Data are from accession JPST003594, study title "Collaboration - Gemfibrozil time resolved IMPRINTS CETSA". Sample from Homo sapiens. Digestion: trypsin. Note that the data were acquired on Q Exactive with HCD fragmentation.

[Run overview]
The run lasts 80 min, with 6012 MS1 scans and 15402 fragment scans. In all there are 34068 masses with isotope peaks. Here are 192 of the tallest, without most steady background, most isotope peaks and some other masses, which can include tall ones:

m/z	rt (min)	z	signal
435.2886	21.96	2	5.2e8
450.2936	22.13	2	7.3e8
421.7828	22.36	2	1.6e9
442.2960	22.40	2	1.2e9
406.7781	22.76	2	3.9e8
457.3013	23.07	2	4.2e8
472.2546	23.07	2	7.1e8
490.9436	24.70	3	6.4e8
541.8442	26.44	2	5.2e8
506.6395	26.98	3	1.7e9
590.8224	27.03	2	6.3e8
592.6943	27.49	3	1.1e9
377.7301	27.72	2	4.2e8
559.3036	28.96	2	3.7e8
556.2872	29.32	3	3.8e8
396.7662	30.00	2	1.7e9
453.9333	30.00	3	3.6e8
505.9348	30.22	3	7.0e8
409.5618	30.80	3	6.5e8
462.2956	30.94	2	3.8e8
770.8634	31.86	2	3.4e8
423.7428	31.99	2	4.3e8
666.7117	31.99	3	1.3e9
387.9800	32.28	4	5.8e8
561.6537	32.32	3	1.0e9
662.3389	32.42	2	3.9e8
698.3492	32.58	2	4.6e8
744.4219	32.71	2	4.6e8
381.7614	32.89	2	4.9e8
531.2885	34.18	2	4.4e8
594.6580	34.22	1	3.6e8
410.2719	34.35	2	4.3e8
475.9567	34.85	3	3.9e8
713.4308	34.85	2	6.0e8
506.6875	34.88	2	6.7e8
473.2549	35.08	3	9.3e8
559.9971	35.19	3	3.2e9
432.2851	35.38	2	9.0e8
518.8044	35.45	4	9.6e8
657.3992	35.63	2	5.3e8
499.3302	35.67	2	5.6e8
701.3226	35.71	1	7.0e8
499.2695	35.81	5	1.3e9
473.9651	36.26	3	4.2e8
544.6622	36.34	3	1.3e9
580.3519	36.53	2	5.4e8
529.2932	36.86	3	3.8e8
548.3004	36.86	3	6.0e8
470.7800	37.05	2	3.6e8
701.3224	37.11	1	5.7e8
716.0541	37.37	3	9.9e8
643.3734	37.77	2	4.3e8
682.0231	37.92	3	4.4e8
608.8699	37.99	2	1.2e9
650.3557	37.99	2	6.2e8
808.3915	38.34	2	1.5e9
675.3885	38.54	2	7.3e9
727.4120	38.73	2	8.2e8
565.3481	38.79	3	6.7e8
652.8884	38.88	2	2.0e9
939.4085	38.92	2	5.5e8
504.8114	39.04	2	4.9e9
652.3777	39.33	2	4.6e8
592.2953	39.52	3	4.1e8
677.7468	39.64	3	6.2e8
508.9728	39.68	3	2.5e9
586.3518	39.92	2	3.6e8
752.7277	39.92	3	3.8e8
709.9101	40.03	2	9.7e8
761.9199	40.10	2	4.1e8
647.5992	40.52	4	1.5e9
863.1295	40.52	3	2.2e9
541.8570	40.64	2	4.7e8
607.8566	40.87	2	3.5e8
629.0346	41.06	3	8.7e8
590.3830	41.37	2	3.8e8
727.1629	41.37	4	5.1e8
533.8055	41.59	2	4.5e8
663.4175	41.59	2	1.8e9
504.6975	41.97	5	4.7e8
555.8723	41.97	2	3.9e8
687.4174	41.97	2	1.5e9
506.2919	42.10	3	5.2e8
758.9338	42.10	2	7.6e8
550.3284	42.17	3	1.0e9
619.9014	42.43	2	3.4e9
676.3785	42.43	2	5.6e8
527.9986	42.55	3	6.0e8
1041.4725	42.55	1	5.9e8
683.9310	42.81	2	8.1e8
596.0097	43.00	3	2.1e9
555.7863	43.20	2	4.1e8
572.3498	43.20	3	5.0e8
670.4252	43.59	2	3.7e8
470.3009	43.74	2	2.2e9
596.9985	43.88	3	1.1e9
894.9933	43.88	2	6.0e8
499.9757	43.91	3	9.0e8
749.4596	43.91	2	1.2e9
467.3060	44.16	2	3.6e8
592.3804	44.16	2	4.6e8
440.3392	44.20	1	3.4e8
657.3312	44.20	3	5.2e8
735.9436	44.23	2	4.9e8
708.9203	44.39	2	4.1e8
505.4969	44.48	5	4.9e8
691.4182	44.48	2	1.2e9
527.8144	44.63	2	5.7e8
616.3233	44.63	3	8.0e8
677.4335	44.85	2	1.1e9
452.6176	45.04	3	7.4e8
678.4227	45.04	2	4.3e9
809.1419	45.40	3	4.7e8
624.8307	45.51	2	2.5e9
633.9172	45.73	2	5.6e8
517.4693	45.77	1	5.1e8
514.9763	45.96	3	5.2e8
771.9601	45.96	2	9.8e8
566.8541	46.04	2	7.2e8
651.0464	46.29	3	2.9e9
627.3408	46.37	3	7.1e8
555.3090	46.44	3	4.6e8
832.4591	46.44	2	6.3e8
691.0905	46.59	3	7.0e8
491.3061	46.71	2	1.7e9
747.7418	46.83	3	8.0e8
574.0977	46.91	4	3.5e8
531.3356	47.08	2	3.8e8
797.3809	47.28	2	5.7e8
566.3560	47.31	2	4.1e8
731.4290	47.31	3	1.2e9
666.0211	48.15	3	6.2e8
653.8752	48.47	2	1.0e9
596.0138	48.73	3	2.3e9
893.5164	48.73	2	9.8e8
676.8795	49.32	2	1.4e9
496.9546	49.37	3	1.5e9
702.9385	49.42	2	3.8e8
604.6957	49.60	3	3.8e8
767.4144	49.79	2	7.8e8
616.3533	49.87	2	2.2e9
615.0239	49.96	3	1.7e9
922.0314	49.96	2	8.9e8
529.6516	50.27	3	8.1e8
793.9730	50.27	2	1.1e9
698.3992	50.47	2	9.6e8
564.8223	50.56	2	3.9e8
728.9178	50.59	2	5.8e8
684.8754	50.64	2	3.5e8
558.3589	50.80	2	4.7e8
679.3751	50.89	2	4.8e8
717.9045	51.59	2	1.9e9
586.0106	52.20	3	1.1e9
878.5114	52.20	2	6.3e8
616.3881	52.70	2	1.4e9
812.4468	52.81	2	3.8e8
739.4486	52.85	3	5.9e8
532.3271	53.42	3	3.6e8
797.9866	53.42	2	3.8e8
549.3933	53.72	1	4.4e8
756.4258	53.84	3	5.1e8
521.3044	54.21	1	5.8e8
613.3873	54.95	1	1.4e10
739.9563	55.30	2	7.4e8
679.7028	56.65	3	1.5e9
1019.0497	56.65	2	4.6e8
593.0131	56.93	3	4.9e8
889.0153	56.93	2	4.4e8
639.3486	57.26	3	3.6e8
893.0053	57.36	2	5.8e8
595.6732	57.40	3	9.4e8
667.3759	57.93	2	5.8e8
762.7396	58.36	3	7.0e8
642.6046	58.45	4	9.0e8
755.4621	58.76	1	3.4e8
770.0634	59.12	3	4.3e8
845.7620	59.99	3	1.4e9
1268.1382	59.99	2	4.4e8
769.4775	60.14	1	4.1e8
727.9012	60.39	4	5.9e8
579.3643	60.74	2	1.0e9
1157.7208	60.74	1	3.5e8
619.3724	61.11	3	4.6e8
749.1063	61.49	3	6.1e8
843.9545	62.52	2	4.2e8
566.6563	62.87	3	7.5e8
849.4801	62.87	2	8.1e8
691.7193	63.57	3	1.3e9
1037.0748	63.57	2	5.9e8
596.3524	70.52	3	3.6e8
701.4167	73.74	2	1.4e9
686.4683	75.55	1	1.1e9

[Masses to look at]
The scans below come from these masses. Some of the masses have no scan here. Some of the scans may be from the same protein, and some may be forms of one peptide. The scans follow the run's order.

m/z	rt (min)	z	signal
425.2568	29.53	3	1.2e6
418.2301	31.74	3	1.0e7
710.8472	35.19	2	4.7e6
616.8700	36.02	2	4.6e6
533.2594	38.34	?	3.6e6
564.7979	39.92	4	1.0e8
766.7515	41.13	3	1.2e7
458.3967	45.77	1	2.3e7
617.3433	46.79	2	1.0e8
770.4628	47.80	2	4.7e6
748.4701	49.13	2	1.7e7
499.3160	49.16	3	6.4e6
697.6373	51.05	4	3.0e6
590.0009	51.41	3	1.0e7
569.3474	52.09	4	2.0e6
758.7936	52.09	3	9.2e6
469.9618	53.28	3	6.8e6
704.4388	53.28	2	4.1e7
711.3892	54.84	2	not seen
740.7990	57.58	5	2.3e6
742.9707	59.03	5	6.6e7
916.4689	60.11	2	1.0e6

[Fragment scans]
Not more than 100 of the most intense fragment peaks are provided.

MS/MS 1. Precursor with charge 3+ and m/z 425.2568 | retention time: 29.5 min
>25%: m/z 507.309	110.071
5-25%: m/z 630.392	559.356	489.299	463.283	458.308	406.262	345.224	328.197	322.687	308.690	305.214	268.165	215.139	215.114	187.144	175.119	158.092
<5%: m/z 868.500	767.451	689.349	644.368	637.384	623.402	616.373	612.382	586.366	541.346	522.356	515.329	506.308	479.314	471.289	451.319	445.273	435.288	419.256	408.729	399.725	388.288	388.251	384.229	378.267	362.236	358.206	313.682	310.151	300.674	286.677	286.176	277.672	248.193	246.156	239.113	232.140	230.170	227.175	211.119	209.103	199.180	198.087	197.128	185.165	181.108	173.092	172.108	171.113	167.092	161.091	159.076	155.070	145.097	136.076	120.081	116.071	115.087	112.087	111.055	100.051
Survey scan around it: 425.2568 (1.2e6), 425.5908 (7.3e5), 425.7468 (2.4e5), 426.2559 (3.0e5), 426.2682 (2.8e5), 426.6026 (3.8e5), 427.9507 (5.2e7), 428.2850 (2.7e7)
Interpretation: [+304.2071]-TTHATLLGR
P(correct): 99%
Source protein: Glycogen [starch] synthase, muscle (GYS1, P13807) (or a close relative)
Fragment annotation: Imm-H = 110.071 | Imm-R-NH3 = 112.087 | int AT-CO = 145.097 | y1-NH3 = 158.092 | int LG = 171.113 | int AT = 173.092 | y1 = 175.119 | int HA-CO = 181.108 | int TL-CO = 187.144 | int TL-H2O = 197.128 | int LL-CO = 199.180 | int HA = 209.103 | int TH-CO = 211.119 | y2-NH3 = 215.114 | int TL = 215.139 | int LL = 227.175 | y2 = 232.140 | int TH = 239.113 | int ATL-H2O = 268.165 | int ATL = 286.176 | tag ion = 305.214 | int THA = 310.151 | b3-H2O^2 = 313.682 | b3^2 = 322.687 | y3-NH3 = 328.197 | y3 = 345.224 | b4^2 = 358.206 | a1 = 378.267 | y7^2 = 384.229 | b5-H2O^2 = 399.725 | b1 = 406.262 | b5^2 = 408.729 | parent-H2O^3 = 419.256 | y4 = 458.308 | a2 = 479.314 | b2-H2O = 489.299 | b2 = 507.309 | y5-H2O = 541.346 | y5 = 559.356 | y6-H2O = 612.382 | a3 = 616.373 | y6 = 630.392 | parent^2 = 637.384 | b3 = 644.368 | y7 = 767.451 | y8 = 868.500

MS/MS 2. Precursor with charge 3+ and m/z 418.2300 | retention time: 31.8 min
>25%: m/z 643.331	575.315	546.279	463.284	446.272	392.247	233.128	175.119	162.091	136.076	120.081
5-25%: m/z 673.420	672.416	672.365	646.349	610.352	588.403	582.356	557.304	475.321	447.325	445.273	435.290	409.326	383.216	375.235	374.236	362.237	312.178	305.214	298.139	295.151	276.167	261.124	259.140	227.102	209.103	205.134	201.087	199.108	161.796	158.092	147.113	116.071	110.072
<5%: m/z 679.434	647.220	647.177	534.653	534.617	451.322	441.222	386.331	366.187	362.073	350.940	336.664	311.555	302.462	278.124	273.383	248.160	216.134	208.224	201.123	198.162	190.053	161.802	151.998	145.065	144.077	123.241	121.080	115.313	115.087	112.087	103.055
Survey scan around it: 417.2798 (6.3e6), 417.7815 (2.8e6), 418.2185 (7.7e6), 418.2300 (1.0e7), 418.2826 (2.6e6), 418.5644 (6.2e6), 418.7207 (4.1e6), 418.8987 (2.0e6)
Interpretation: [+304.2071]-SAFPYAHR
P(correct): 99%
Source protein: Phosphopantothenate--cysteine ligase (PPCS, Q9HAB8)
Fragment annotation: Imm-H = 110.072 | Imm-R-NH3 = 112.087 | Imm-F = 120.081 | Imm-Y = 136.076 | y1-NH3 = 158.092 | y1 = 175.119 | int AH = 209.103 | int PY-CO = 233.128 | int PY = 261.124 | y2-NH3 = 295.151 | tag ion = 305.214 | y2 = 312.178 | y3-NH3 = 366.187 | y3 = 383.216 | b1 = 392.247 | a2 = 435.290 | b2-H2O = 445.273 | b2 = 463.284 | y4 = 546.279 | a3 = 582.356 | b3 = 610.352 | y5 = 643.331

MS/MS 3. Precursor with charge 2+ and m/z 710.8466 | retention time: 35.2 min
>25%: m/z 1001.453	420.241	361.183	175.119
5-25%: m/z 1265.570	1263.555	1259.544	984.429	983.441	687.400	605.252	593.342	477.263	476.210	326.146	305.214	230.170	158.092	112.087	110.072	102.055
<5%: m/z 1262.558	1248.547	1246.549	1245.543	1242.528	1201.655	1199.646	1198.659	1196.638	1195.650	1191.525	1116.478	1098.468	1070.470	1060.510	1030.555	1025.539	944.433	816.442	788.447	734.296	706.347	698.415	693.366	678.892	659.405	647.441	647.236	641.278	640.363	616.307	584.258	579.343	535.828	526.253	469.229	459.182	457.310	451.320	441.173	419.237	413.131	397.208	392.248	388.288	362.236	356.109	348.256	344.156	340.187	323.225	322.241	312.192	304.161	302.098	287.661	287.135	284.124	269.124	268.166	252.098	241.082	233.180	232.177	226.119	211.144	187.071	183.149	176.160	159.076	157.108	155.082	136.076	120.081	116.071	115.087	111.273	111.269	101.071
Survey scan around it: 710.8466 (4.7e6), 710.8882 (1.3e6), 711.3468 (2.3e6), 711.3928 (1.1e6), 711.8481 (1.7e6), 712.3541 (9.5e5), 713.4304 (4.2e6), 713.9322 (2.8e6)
Interpretation: [+304.2071]-N[+0.9840]GPLEEDGER
P(correct): 99%
Source protein: Glycogen [starch] synthase, muscle (GYS1, P13807)
Fragment annotation: Imm-E = 102.055 | Imm-R-NH3 = 112.087 | int GP = 155.082 | y1-H2O = 157.108 | y1-NH3 = 158.092 | int GE-CO = 159.076 | y1 = 175.119 | int PL-CO = 183.149 | int GE = 187.071 | int PL = 211.144 | int GPL = 268.166 | y2-NH3 = 287.135 | int EDG = 302.098 | y2 = 304.161 | tag ion = 305.214 | int PLE = 340.187 | y3-NH3 = 344.156 | y3 = 361.183 | a1 = 392.248 | int GPLE = 397.208 | b1 = 420.241 | y4-NH3 = 459.182 | int PLEE = 469.229 | y4 = 476.210 | b2 = 477.263 | int PLEED = 584.258 | y5 = 605.252 | int PLEEDG = 641.278 | a4 = 659.405 | b4 = 687.400 | y6 = 734.296 | a5 = 788.447 | b5 = 816.442 | y8 = 944.433 | y9-H2O = 983.441 | y9-NH3 = 984.429 | y9 = 1001.453 | b7 = 1060.510

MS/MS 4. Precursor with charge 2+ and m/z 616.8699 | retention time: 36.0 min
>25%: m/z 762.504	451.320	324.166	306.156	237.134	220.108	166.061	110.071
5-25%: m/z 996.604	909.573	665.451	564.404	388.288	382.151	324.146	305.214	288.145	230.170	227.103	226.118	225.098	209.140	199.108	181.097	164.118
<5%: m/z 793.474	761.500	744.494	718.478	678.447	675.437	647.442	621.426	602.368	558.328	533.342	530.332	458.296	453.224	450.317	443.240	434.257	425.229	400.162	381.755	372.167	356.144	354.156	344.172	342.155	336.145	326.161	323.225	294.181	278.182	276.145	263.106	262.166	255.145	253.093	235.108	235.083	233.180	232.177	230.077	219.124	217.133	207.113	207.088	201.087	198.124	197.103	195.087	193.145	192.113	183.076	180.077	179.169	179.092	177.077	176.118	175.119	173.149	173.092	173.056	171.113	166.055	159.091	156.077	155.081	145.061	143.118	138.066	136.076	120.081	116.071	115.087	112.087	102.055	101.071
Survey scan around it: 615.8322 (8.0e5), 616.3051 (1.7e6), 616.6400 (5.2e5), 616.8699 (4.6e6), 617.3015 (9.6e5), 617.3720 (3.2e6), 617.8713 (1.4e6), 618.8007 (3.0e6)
Interpretation: VHSFPTLK[+304.2071]
P(correct): 99%
Source protein: Protein disulfide-isomerase (P4HB, P07237)
Fragment annotation: Imm-H = 110.071 | Imm-F = 120.081 | int PT-CO = 171.113 | int PT-H2O = 181.097 | int HS-CO = 197.103 | int PT = 199.108 | int HS-H2O = 207.088 | int SF-CO = 207.113 | a2 = 209.140 | b2-H2O = 219.124 | int HS = 225.098 | int SF = 235.108 | b2 = 237.134 | tag ion = 305.214 | b3-H2O = 306.156 | b3 = 324.166 | int HSF-H2O = 354.156 | int HSF = 372.167 | y4^2 = 381.755 | y1 = 451.320 | b4-H2O = 453.224 | y7-H2O^2 = 558.328 | y2 = 564.404 | y3-H2O = 647.442 | y3 = 665.451 | y4-H2O = 744.494 | y4 = 762.504 | y5 = 909.573 | y6 = 996.604

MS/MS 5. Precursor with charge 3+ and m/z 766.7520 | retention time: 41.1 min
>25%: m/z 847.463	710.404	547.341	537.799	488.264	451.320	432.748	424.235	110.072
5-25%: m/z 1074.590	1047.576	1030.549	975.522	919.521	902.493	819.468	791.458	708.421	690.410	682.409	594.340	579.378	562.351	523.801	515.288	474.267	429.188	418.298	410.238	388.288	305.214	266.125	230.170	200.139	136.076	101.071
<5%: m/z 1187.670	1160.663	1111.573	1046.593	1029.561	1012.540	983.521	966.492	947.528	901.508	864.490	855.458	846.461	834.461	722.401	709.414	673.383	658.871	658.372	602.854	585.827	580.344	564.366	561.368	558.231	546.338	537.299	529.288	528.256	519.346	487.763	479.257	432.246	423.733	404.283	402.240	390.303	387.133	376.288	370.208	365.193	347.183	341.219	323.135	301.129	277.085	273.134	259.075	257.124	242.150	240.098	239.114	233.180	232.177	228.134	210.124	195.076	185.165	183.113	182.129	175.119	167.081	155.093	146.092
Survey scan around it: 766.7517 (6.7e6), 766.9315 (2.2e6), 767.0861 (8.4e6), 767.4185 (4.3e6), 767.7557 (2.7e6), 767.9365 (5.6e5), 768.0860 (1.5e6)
Interpretation: [+304.2071]-LEYHQVIQQM[+15.9949]EQK[+304.2071]
P(correct): 99%
Source protein: Nucleobindin-2 (NUCB2, P80303)
Fragment annotation: Imm-Q = 101.071 | Imm-H = 110.072 | Imm-Y = 136.076 | int QV-CO = 200.139 | int QV = 228.134 | int IQ = 242.150 | int QQ = 257.124 | int M[+15.9949]E-H2O = 259.075 | int HQ = 266.125 | int YH-CO = 273.134 | int M[+15.9949]E = 277.085 | int YH = 301.129 | tag ion = 305.214 | int QVI = 341.219 | int HQV = 365.193 | int IQQ = 370.208 | a1 = 390.303 | b1 = 418.298 | b4^2 = 424.235 | int YHQ = 429.188 | y1 = 451.320 | b5-H2O^2 = 479.257 | b5^2 = 488.264 | a2 = 519.346 | int YHQV = 528.256 | b6-NH3^2 = 529.288 | b6^2 = 537.799 | b2 = 547.341 | int EYHQ = 558.231 | y2-H2O = 561.368 | y2-NH3 = 562.351 | y2 = 579.378 | b7-NH3^2 = 585.827 | b7^2 = 594.340 | b8^2 = 658.372 | b8^2 M+1 = 658.871 | a3 = 682.409 | y3-H2O = 690.410 | y3 = 708.421 | b3 = 710.404 | b9^2 = 722.401 | y4-CH4SO = 791.458 | a4 = 819.468 | b4 = 847.463 | y4 = 855.458 | y5-CH4SO = 919.521 | a5 = 947.528 | y5-NH3 = 966.492 | b5 = 975.522 | y5 = 983.521 | a6 = 1046.593 | y6-CH4SO = 1047.576 | b6 = 1074.590 | y6 = 1111.573 | y7-CH4SO = 1160.663 | b7 = 1187.670

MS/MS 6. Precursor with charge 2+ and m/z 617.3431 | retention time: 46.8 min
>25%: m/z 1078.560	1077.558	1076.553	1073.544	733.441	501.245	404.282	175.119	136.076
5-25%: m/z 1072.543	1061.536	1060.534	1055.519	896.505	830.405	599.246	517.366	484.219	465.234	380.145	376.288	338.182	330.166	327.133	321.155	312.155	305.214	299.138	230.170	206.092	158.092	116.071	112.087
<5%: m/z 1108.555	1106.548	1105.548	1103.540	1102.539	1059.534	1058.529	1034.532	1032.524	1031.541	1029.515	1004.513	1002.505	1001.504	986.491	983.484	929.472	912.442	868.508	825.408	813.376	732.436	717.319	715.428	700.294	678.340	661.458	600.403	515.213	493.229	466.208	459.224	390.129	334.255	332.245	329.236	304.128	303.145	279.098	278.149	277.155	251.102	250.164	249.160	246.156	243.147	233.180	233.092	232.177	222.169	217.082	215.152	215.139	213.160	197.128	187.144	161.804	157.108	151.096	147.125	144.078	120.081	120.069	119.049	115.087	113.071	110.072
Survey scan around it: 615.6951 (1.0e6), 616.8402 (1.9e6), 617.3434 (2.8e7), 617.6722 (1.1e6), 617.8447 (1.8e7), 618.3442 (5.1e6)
Interpretation: [+304.2071]-VLTDYYR
P(correct): 98%
Source protein: Bifunctional 3'-phosphoadenosine 5'-phosphosulfate synthase 2 (PAPSS2, O95340)
Fragment annotation: Imm-R-NH3 = 112.087 | Imm-Y = 136.076 | y1-H2O = 157.108 | y1-NH3 = 158.092 | y1 = 175.119 | int LT-CO = 187.144 | int LT-H2O = 197.128 | int LT = 215.139 | int TD = 217.082 | int DY-CO = 251.102 | int DY = 279.098 | int YY-CO = 299.138 | tag ion = 305.214 | int LTD-H2O = 312.155 | y2-NH3 = 321.155 | int YY = 327.133 | int LTD = 330.166 | y2 = 338.182 | a1 = 376.288 | int TDY = 380.145 | b1 = 404.282 | y3-NH3 = 484.219 | int LTDY = 493.229 | y3 = 501.245 | b2 = 517.366 | y4-NH3 = 599.246 | b3-H2O = 600.403 | y5-NH3 = 700.294 | b4-H2O = 715.428 | y5 = 717.319 | b4 = 733.441 | y6-NH3 = 813.376 | y6 = 830.405 | a5 = 868.508 | b5 = 896.505

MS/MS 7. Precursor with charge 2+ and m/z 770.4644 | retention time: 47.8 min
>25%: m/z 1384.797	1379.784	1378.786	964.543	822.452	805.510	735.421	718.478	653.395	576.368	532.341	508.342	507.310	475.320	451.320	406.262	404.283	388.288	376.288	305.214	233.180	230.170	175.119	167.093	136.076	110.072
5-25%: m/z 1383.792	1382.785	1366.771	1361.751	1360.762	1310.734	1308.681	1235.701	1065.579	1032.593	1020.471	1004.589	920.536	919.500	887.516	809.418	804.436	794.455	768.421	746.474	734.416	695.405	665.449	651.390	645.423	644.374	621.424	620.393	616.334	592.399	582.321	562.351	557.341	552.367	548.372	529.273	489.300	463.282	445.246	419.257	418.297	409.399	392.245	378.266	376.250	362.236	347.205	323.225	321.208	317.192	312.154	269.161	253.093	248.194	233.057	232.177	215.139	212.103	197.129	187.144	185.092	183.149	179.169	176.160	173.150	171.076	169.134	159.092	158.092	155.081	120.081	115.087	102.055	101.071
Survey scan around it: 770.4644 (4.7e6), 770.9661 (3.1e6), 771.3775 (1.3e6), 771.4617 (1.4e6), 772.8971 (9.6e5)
Interpretation: [+304.2071]-TTLDSPLGK[+304.2071]
P(correct): 99%
Source protein: Methylated-DNA--protein-cysteine methyltransferase (MGMT, P16455)
Fragment annotation: tag ion = 305.214 | a1 = 378.266 | b1 = 406.262 | y1 = 451.320 | b2-H2O = 489.300 | b2 = 507.310 | y2 = 508.342 | a3 = 592.399 | b3 = 620.393 | y3 = 621.424 | y4 = 718.478 | b4 = 735.421 | a5 = 794.455 | b5-H2O = 804.436 | y5 = 805.510 | b5 = 822.452 | b6 = 919.500 | y6 = 920.536 | a7 = 1004.589 | b7 = 1032.593

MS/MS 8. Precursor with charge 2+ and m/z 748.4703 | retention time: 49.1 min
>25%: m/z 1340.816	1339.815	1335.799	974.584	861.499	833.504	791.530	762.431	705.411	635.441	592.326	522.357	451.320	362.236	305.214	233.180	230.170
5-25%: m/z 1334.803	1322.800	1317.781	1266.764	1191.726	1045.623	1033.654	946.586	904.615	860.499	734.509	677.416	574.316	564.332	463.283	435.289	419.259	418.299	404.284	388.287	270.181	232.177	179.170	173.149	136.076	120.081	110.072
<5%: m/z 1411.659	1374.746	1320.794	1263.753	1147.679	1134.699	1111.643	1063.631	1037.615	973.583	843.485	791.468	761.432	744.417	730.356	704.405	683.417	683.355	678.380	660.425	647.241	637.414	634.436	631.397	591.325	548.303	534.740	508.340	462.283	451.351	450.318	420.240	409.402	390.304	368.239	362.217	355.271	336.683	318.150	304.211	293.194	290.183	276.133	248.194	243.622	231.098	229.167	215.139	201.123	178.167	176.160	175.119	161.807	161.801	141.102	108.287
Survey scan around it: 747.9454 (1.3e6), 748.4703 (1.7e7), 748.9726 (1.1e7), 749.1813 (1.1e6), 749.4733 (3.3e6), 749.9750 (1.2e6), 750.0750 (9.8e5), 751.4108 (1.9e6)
Interpretation: [+304.2071]-GTEIGVLAK[+304.2071]
P(correct): 99%
Source protein: GTP:AMP phosphotransferase AK3, mitochondrial (AK3, Q9UIJ7)
Fragment annotation: int TE = 231.098 | int IGV = 270.181 | tag ion = 305.214 | b1 = 362.236 | a2 = 435.289 | y1 = 451.320 | b2 = 463.283 | y2 = 522.357 | a3 = 564.332 | b3-H2O = 574.316 | b3 = 592.326 | y3 = 635.441 | a4 = 677.416 | b4 = 705.411 | y4 = 734.509 | b5-H2O = 744.417 | b5 = 762.431 | y5 = 791.530 | a6 = 833.504 | b6-H2O = 843.485 | b6 = 861.499 | y6 = 904.615 | a7 = 946.586 | b7 = 974.584 | y7 = 1033.654 | b8 = 1045.623 | y8 = 1134.699

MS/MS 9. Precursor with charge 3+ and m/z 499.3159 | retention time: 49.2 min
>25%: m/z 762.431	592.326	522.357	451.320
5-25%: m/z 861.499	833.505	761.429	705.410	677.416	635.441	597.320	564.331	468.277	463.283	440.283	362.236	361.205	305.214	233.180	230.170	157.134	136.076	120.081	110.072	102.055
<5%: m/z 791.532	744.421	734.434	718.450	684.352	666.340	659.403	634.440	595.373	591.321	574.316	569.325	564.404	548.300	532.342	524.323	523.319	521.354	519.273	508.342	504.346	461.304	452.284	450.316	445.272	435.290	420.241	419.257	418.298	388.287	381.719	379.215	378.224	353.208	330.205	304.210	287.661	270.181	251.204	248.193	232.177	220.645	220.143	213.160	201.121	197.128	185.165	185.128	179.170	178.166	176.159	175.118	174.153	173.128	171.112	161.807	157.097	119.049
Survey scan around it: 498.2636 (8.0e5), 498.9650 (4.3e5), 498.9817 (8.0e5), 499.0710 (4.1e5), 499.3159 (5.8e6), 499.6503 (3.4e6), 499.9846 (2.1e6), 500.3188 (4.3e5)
Same neutral mass as scan 8, in a different charge state and at about the same time. Shared peaks include scan 8's b3, b4, b5, b6, y1, y2, y3 and y5.
Interpretation: [+304.2071]-GTEIGVLAK[+304.2071]
P(correct): 99%
Source protein: GTP:AMP phosphotransferase AK3, mitochondrial (AK3, Q9UIJ7)
Fragment annotation: Imm-E = 102.055 | int GV = 157.097 | int LA-CO = 157.134 | int IG = 171.112 | int LA = 185.128 | int VL-CO = 185.165 | int VL = 213.160 | int IGV = 270.181 | tag ion = 305.214 | b1 = 362.236 | a2 = 435.290 | b2-H2O = 445.272 | y1 = 451.320 | b2 = 463.283 | y2-H2O = 504.346 | y2 = 522.357 | a3 = 564.331 | b3-H2O = 574.316 | b3 = 592.326 | y3 = 635.441 | a4 = 677.416 | b4 = 705.410 | a5 = 734.434 | b5-H2O = 744.421 | b5 = 762.431 | y5 = 791.532 | a6 = 833.505 | b6 = 861.499

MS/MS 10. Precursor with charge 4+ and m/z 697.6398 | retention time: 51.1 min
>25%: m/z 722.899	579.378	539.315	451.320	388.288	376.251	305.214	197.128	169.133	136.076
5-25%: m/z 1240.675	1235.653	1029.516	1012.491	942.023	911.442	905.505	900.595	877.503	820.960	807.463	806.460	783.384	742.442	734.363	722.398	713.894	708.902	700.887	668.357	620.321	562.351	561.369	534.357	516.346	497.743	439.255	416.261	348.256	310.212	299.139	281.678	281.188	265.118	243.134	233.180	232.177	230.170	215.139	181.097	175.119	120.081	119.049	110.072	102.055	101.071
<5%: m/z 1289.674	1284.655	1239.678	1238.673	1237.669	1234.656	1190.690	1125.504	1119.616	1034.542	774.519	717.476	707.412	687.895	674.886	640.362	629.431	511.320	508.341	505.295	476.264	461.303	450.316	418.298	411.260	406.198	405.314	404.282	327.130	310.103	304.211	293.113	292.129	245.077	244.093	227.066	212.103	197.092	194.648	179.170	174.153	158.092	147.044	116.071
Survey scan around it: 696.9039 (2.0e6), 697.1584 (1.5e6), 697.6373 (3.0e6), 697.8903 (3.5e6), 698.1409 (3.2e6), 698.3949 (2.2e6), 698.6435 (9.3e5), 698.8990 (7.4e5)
Interpretation: [+304.2071]-AYEDQTK[+304.2071]PVLEYYQK[+304.2071]
P(correct): 99%
Source protein: GTP:AMP phosphotransferase AK3, mitochondrial (AK3, Q9UIJ7)
Fragment annotation: Imm-Q = 101.071 | Imm-E = 102.055 | Imm-Y = 136.076 | int PV-CO = 169.133 | int PV = 197.128 | int LE-CO = 215.139 | int ED-H2O = 227.066 | int LE = 243.134 | int DQ = 244.093 | int ED = 245.077 | int YE-CO = 265.118 | y2-NH3^2 = 281.678 | int YQ = 292.129 | int YE = 293.113 | tag ion = 305.214 | int PVL = 310.212 | a1 = 348.256 | b1 = 376.251 | int LEY = 406.198 | int PVLE = 439.255 | y1 = 451.320 | a2 = 511.320 | int TK[+304.2071]-H2O = 516.346 | int TK[+304.2071] = 534.357 | b2 = 539.315 | y2-H2O = 561.369 | y2-NH3 = 562.351 | y2 = 579.378 | int K[+304.2071]PV = 629.431 | a3 = 640.362 | b3 = 668.357 | b7-H2O^2 = 713.894 | b7^2 = 722.899 | y3 = 742.442 | b4 = 783.384 | b9^2 = 820.960 | b10^2 = 877.503 | y4 = 905.505 | b5 = 911.442 | b11^2 = 942.023 | b6 = 1012.491 | y5 = 1034.542

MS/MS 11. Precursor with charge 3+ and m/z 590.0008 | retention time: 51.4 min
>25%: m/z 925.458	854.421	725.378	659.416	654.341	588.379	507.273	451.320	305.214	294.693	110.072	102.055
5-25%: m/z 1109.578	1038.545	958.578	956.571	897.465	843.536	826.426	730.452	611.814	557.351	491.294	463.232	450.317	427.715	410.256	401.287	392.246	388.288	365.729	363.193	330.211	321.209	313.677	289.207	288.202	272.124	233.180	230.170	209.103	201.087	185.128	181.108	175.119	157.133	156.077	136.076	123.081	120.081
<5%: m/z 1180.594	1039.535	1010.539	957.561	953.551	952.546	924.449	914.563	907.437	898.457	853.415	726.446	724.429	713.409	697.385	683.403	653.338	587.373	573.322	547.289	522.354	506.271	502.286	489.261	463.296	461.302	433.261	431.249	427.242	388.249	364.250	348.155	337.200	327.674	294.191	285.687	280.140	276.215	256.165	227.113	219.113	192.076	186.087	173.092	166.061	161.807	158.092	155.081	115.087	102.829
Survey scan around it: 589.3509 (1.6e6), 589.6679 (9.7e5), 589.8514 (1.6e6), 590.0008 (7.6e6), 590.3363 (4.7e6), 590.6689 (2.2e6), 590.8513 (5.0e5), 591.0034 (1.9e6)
Interpretation: [+304.2071]-SN[+0.9840]FAEALAAHK[+304.2071]
P(correct): 99%
Source protein: Protein disulfide-isomerase (P4HB, P07237)
Fragment annotation: Imm-E = 102.055 | Imm-H = 110.072 | Imm-F = 120.081 | int AL-CO = 157.133 | int AE-CO = 173.092 | int AH-CO = 181.108 | int AL = 185.128 | int AE = 201.087 | int AH = 209.103 | int FA = 219.113 | int ALA = 256.165 | int AEA = 272.124 | int AAH = 280.140 | y2^2 = 294.693 | tag ion = 305.214 | y3^2 = 330.211 | int FAE = 348.155 | a1 = 364.250 | y4^2 = 365.729 | b1 = 392.246 | y1 = 451.320 | b2-H2O = 489.261 | b2 = 507.273 | y2 = 588.379 | b3 = 654.341 | y3 = 659.416 | a4 = 697.385 | b4 = 725.378 | y4 = 730.452 | a5 = 826.426 | y5 = 843.536 | b5 = 854.421 | a6 = 897.465 | b6 = 925.458 | b7 = 1038.545 | b8 = 1109.578

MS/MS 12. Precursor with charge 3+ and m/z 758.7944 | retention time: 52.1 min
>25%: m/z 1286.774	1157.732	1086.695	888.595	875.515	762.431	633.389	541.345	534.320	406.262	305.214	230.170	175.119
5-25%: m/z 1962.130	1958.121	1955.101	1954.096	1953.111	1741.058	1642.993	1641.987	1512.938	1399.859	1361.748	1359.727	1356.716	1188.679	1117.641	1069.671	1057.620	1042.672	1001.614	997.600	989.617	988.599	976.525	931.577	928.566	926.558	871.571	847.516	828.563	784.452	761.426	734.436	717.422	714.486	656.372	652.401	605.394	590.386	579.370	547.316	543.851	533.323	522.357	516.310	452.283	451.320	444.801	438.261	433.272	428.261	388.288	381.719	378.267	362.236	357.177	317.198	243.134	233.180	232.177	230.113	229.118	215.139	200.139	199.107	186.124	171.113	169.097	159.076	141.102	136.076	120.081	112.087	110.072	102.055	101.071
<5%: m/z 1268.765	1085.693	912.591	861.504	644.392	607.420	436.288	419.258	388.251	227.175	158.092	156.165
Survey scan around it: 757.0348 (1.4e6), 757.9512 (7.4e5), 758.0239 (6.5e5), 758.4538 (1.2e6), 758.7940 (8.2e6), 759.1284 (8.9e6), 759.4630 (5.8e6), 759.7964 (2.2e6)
Interpretation: [+304.2071]-TQVELLEAPTPALK[+304.2071]R
P(correct): 99%
Source protein: Glycogen [starch] synthase, muscle (GYS1, P13807)
Fragment annotation: Imm-Q = 101.071 | Imm-E = 102.055 | Imm-R-NH3 = 112.087 | int AP-CO = 141.102 | y1-NH3 = 158.092 | int AP = 169.097 | int PT-CO = 171.113 | y1 = 175.119 | int PT = 199.107 | int EL-CO = 215.139 | int LL = 227.175 | int VE = 229.118 | int EL = 243.134 | tag ion = 305.214 | int QVE = 357.177 | a1 = 378.267 | b1 = 406.262 | y5-NH3^2 = 436.288 | y5^2 = 444.801 | b2-H2O = 516.310 | b2 = 534.320 | y7^2 = 543.851 | y8^2 = 579.370 | a3 = 605.394 | y2 = 607.420 | b3 = 633.389 | int PALK[+304.2071] = 714.486 | a4 = 734.436 | b4 = 762.431 | a5 = 847.516 | y5-NH3 = 871.571 | b5 = 875.515 | y5 = 888.595 | b6 = 988.599 | y7-NH3 = 1069.671 | y7 = 1086.695 | b7 = 1117.641 | y8 = 1157.732 | b8 = 1188.679 | y9-H2O = 1268.765 | y9 = 1286.774 | y10 = 1399.859 | y11 = 1512.938 | y12 = 1641.987 | y12 M+1 = 1642.993 | y13 = 1741.058

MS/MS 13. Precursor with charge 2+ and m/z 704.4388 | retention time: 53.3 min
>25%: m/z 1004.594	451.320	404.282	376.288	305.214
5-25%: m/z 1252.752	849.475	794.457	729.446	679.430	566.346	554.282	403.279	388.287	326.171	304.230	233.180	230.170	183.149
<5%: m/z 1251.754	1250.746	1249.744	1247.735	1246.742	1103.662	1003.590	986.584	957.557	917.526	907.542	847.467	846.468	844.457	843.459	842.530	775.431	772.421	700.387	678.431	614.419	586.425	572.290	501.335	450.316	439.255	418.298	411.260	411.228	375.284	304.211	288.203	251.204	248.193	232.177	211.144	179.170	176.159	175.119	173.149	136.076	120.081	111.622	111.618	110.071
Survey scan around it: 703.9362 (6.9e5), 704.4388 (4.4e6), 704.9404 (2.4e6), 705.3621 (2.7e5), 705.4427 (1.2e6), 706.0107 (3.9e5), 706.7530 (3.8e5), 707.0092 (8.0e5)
Interpretation: [+304.2071]-VPIDIDK[+304.2071]
P(correct): 99%
Source protein: Nucleobindin-2 (NUCB2, P80303)
Fragment annotation: int PI-CO = 183.149 | int PI = 211.144 | tag ion = 305.214 | int PID = 326.171 | a1 = 376.288 | b1 = 404.282 | int PIDI = 439.255 | y1 = 451.320 | b2 = 501.335 | int PIDID = 554.282 | y2 = 566.346 | a3 = 586.425 | b3 = 614.419 | y3 = 679.430 | b4 = 729.446 | y4 = 794.457 | b5 = 842.530 | y5 = 907.542 | b6 = 957.557 | y6-H2O = 986.584 | y6 = 1004.594

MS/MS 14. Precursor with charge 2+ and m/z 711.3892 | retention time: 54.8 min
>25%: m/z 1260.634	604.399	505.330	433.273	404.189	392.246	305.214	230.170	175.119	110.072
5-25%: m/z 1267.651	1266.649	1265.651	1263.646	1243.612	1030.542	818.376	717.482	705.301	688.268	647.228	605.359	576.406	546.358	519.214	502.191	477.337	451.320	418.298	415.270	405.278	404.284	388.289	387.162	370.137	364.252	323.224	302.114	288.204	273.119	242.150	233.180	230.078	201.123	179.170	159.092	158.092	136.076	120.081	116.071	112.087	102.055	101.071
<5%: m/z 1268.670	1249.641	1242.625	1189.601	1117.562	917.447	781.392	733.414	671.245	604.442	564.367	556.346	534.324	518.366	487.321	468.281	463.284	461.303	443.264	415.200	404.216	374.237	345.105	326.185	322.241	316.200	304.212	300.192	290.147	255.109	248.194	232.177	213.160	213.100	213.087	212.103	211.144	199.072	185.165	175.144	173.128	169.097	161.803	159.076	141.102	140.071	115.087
Interpretation: [+304.2071]-SLVIWDNDR
P(correct): 99%
Source protein: Retinoid-binding protein 7 (RBP7, Q96R05)
Fragment annotation: Imm-R-NH3 = 112.087 | y1-NH3 = 158.092 | Imm-W = 159.092 | y1 = 175.119 | y2-NH3 = 273.119 | y2 = 290.147 | tag ion = 305.214 | int DND = 345.105 | a1 = 364.252 | y3-NH3 = 387.162 | b1 = 392.246 | y3 = 404.189 | int IWD = 415.200 | a2 = 477.337 | b2-H2O = 487.321 | y4-NH3 = 502.191 | b2 = 505.330 | y4 = 519.214 | a3 = 576.406 | b3 = 604.399 | y5-NH3 = 688.268 | y5 = 705.301 | b4 = 717.482 | y6 = 818.376 | y7 = 917.447

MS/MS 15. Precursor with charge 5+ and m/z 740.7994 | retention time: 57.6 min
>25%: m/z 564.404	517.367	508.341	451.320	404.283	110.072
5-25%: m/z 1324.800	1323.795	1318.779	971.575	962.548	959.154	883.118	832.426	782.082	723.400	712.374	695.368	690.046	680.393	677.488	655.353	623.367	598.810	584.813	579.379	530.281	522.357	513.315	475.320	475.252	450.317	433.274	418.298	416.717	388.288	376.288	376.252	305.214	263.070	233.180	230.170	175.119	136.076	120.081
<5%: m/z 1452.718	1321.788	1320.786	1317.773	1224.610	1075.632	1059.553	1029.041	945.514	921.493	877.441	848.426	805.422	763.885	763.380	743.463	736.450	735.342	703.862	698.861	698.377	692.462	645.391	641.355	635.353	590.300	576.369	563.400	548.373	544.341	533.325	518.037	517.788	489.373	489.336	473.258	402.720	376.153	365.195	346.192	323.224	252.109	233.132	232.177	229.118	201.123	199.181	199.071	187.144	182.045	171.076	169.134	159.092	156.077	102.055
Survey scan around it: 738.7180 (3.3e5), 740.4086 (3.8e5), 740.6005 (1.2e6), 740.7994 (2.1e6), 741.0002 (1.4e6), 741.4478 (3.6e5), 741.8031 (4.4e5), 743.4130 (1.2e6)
Interpretation: [+304.2071]-QFDHLNHLNPDK[+304.2071]FESTDLDM[+15.9949]LIK[+304.2071] selected as M+1
P(correct): 98%
Source protein: Nucleobindin-2 (NUCB2, P80303)
Fragment annotation: Imm-E = 102.055 | Imm-H = 110.072 | Imm-F = 120.081 | int DL-CO = 201.123 | int DL = 229.118 | int NH = 252.109 | int DM[+15.9949] = 263.070 | tag ion = 305.214 | int HLN = 365.195 | int LDM[+15.9949] = 376.153 | b4^2 = 416.717 | b1 = 433.274 | y1 = 451.320 | b5^2 = 473.258 | b9^3 = 475.252 | b6^2 = 530.281 | y2 = 564.404 | b7-NH3^2 = 590.300 | b7^2 = 598.810 | int PDK[+304.2071] = 645.391 | b8^2 = 655.353 | y3 = 677.488 | b12^3 = 690.046 | b3 = 695.368 | b9-NH3^2 = 703.862 | b9^2 = 712.374 | b14^3 = 782.082 | b4 = 832.426 | b17^3 = 883.118 | b5 = 945.514 | b19^3 = 959.154 | b6 = 1059.553

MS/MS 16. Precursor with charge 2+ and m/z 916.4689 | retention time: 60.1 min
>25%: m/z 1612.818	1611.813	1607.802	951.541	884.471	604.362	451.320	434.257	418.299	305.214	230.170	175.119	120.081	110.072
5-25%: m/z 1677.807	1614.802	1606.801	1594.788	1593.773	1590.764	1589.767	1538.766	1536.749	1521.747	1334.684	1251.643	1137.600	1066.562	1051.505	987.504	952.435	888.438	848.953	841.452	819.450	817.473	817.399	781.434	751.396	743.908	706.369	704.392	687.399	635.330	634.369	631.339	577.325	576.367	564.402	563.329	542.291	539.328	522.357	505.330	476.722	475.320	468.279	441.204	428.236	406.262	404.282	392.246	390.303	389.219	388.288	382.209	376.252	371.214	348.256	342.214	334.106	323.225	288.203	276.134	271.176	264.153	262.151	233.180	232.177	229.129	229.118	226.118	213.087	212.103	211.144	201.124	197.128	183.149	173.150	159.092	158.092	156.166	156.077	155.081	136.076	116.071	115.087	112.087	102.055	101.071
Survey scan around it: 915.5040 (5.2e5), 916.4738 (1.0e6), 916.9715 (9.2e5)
Interpretation: [+304.2071]-EM[+15.9949]NADAVFAFQLR
P(correct): 99%
Source protein: Bifunctional 3'-phosphoadenosine 5'-phosphosulfate synthase 2 (PAPSS2, O95340)
Fragment annotation: Imm-Q = 101.071 | Imm-E = 102.055 | Imm-R-NH3 = 112.087 | Imm-F = 120.081 | y1-NH3 = 158.092 | y1 = 175.119 | y2-NH3 = 271.176 | y2 = 288.203 | tag ion = 305.214 | int FQL = 389.219 | a1 = 406.262 | b1 = 434.257 | y4 = 563.329 | b3-CH4SO = 631.339 | y5 = 634.369 | y6 = 781.434 | b5-CH4SO = 817.399 | parent-CH4SO^2 = 884.471 | b6-CH4SO = 888.438 | y8 = 951.541 | b6 = 952.435 | b7-CH4SO = 987.504 | b7 = 1051.505 | y9 = 1066.562 | y10 = 1137.600 | y11 = 1251.643 | y12-CH4SO = 1334.684

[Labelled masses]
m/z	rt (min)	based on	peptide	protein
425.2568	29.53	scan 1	[+304.2071]-TTHATLLGR	GYS1 (or a close relative)
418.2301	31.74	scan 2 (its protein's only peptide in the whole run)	[+304.2071]-SAFPYAHR	PPCS (rests on one peptide)
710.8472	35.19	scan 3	[+304.2071]-N[+0.9840]GPLEEDGER	GYS1
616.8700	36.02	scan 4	VHSFPTLK[+304.2071]	P4HB
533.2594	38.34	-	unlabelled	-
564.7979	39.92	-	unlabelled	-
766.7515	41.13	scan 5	[+304.2071]-LEYHQVIQQM[+15.9949]EQK[+304.2071]	NUCB2
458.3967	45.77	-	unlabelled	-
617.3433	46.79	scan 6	[+304.2071]-VLTDYYR	PAPSS2
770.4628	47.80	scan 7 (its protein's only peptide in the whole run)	[+304.2071]-TTLDSPLGK[+304.2071]	MGMT (rests on one peptide)
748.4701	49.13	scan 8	[+304.2071]-GTEIGVLAK[+304.2071]	AK3
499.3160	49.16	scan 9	[+304.2071]-GTEIGVLAK[+304.2071]	AK3
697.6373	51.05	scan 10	[+304.2071]-AYEDQTK[+304.2071]PVLEYYQK[+304.2071]	AK3
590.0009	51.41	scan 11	[+304.2071]-SN[+0.9840]FAEALAAHK[+304.2071]	P4HB
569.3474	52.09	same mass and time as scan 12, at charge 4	[+304.2071]-TQVELLEAPTPALK[+304.2071]R	GYS1
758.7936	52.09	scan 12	[+304.2071]-TQVELLEAPTPALK[+304.2071]R	GYS1
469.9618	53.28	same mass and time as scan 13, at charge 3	[+304.2071]-VPIDIDK[+304.2071]	NUCB2
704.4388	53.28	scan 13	[+304.2071]-VPIDIDK[+304.2071]	NUCB2
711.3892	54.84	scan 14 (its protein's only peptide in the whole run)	[+304.2071]-SLVIWDNDR	RBP7 (rests on one peptide)
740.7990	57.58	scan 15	[+304.2071]-QFDHLNHLNPDK[+304.2071]FESTDLDM[+15.9949]LIK[+304.2071] selected as M+1	NUCB2
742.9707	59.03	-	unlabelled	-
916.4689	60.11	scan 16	[+304.2071]-EM[+15.9949]NADAVFAFQLR	PAPSS2

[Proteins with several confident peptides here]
- Scans 1, 3 and 12: 3 peptides of Glycogen [starch] synthase, muscle (GYS1, P13807). These scans cover residues 75-89, 203-211 and 665-674 of its 737 residues. 1 of the peptides could also come from a close relative.
- Scans 4 and 11: 2 peptides of Protein disulfide-isomerase (P4HB, P07237). These scans cover residues 32-42 and 437-444 of its 508 residues.
- Scans 5, 13 and 15: 3 peptides of Nucleobindin-2 (NUCB2, P80303). These scans cover residues 25-31, 138-160 and 387-399 of its 420 residues.
- Scans 6 and 16: 2 peptides of Bifunctional 3'-phosphoadenosine 5'-phosphosulfate synthase 2 (PAPSS2, O95340). These scans cover residues 399-411 and 603-609 of its 614 residues.
- Scans 8, 9 and 10: 2 peptides of GTP:AMP phosphotransferase AK3, mitochondrial (AK3, Q9UIJ7). These scans cover residues 49-57 and 175-189 of its 227 residues.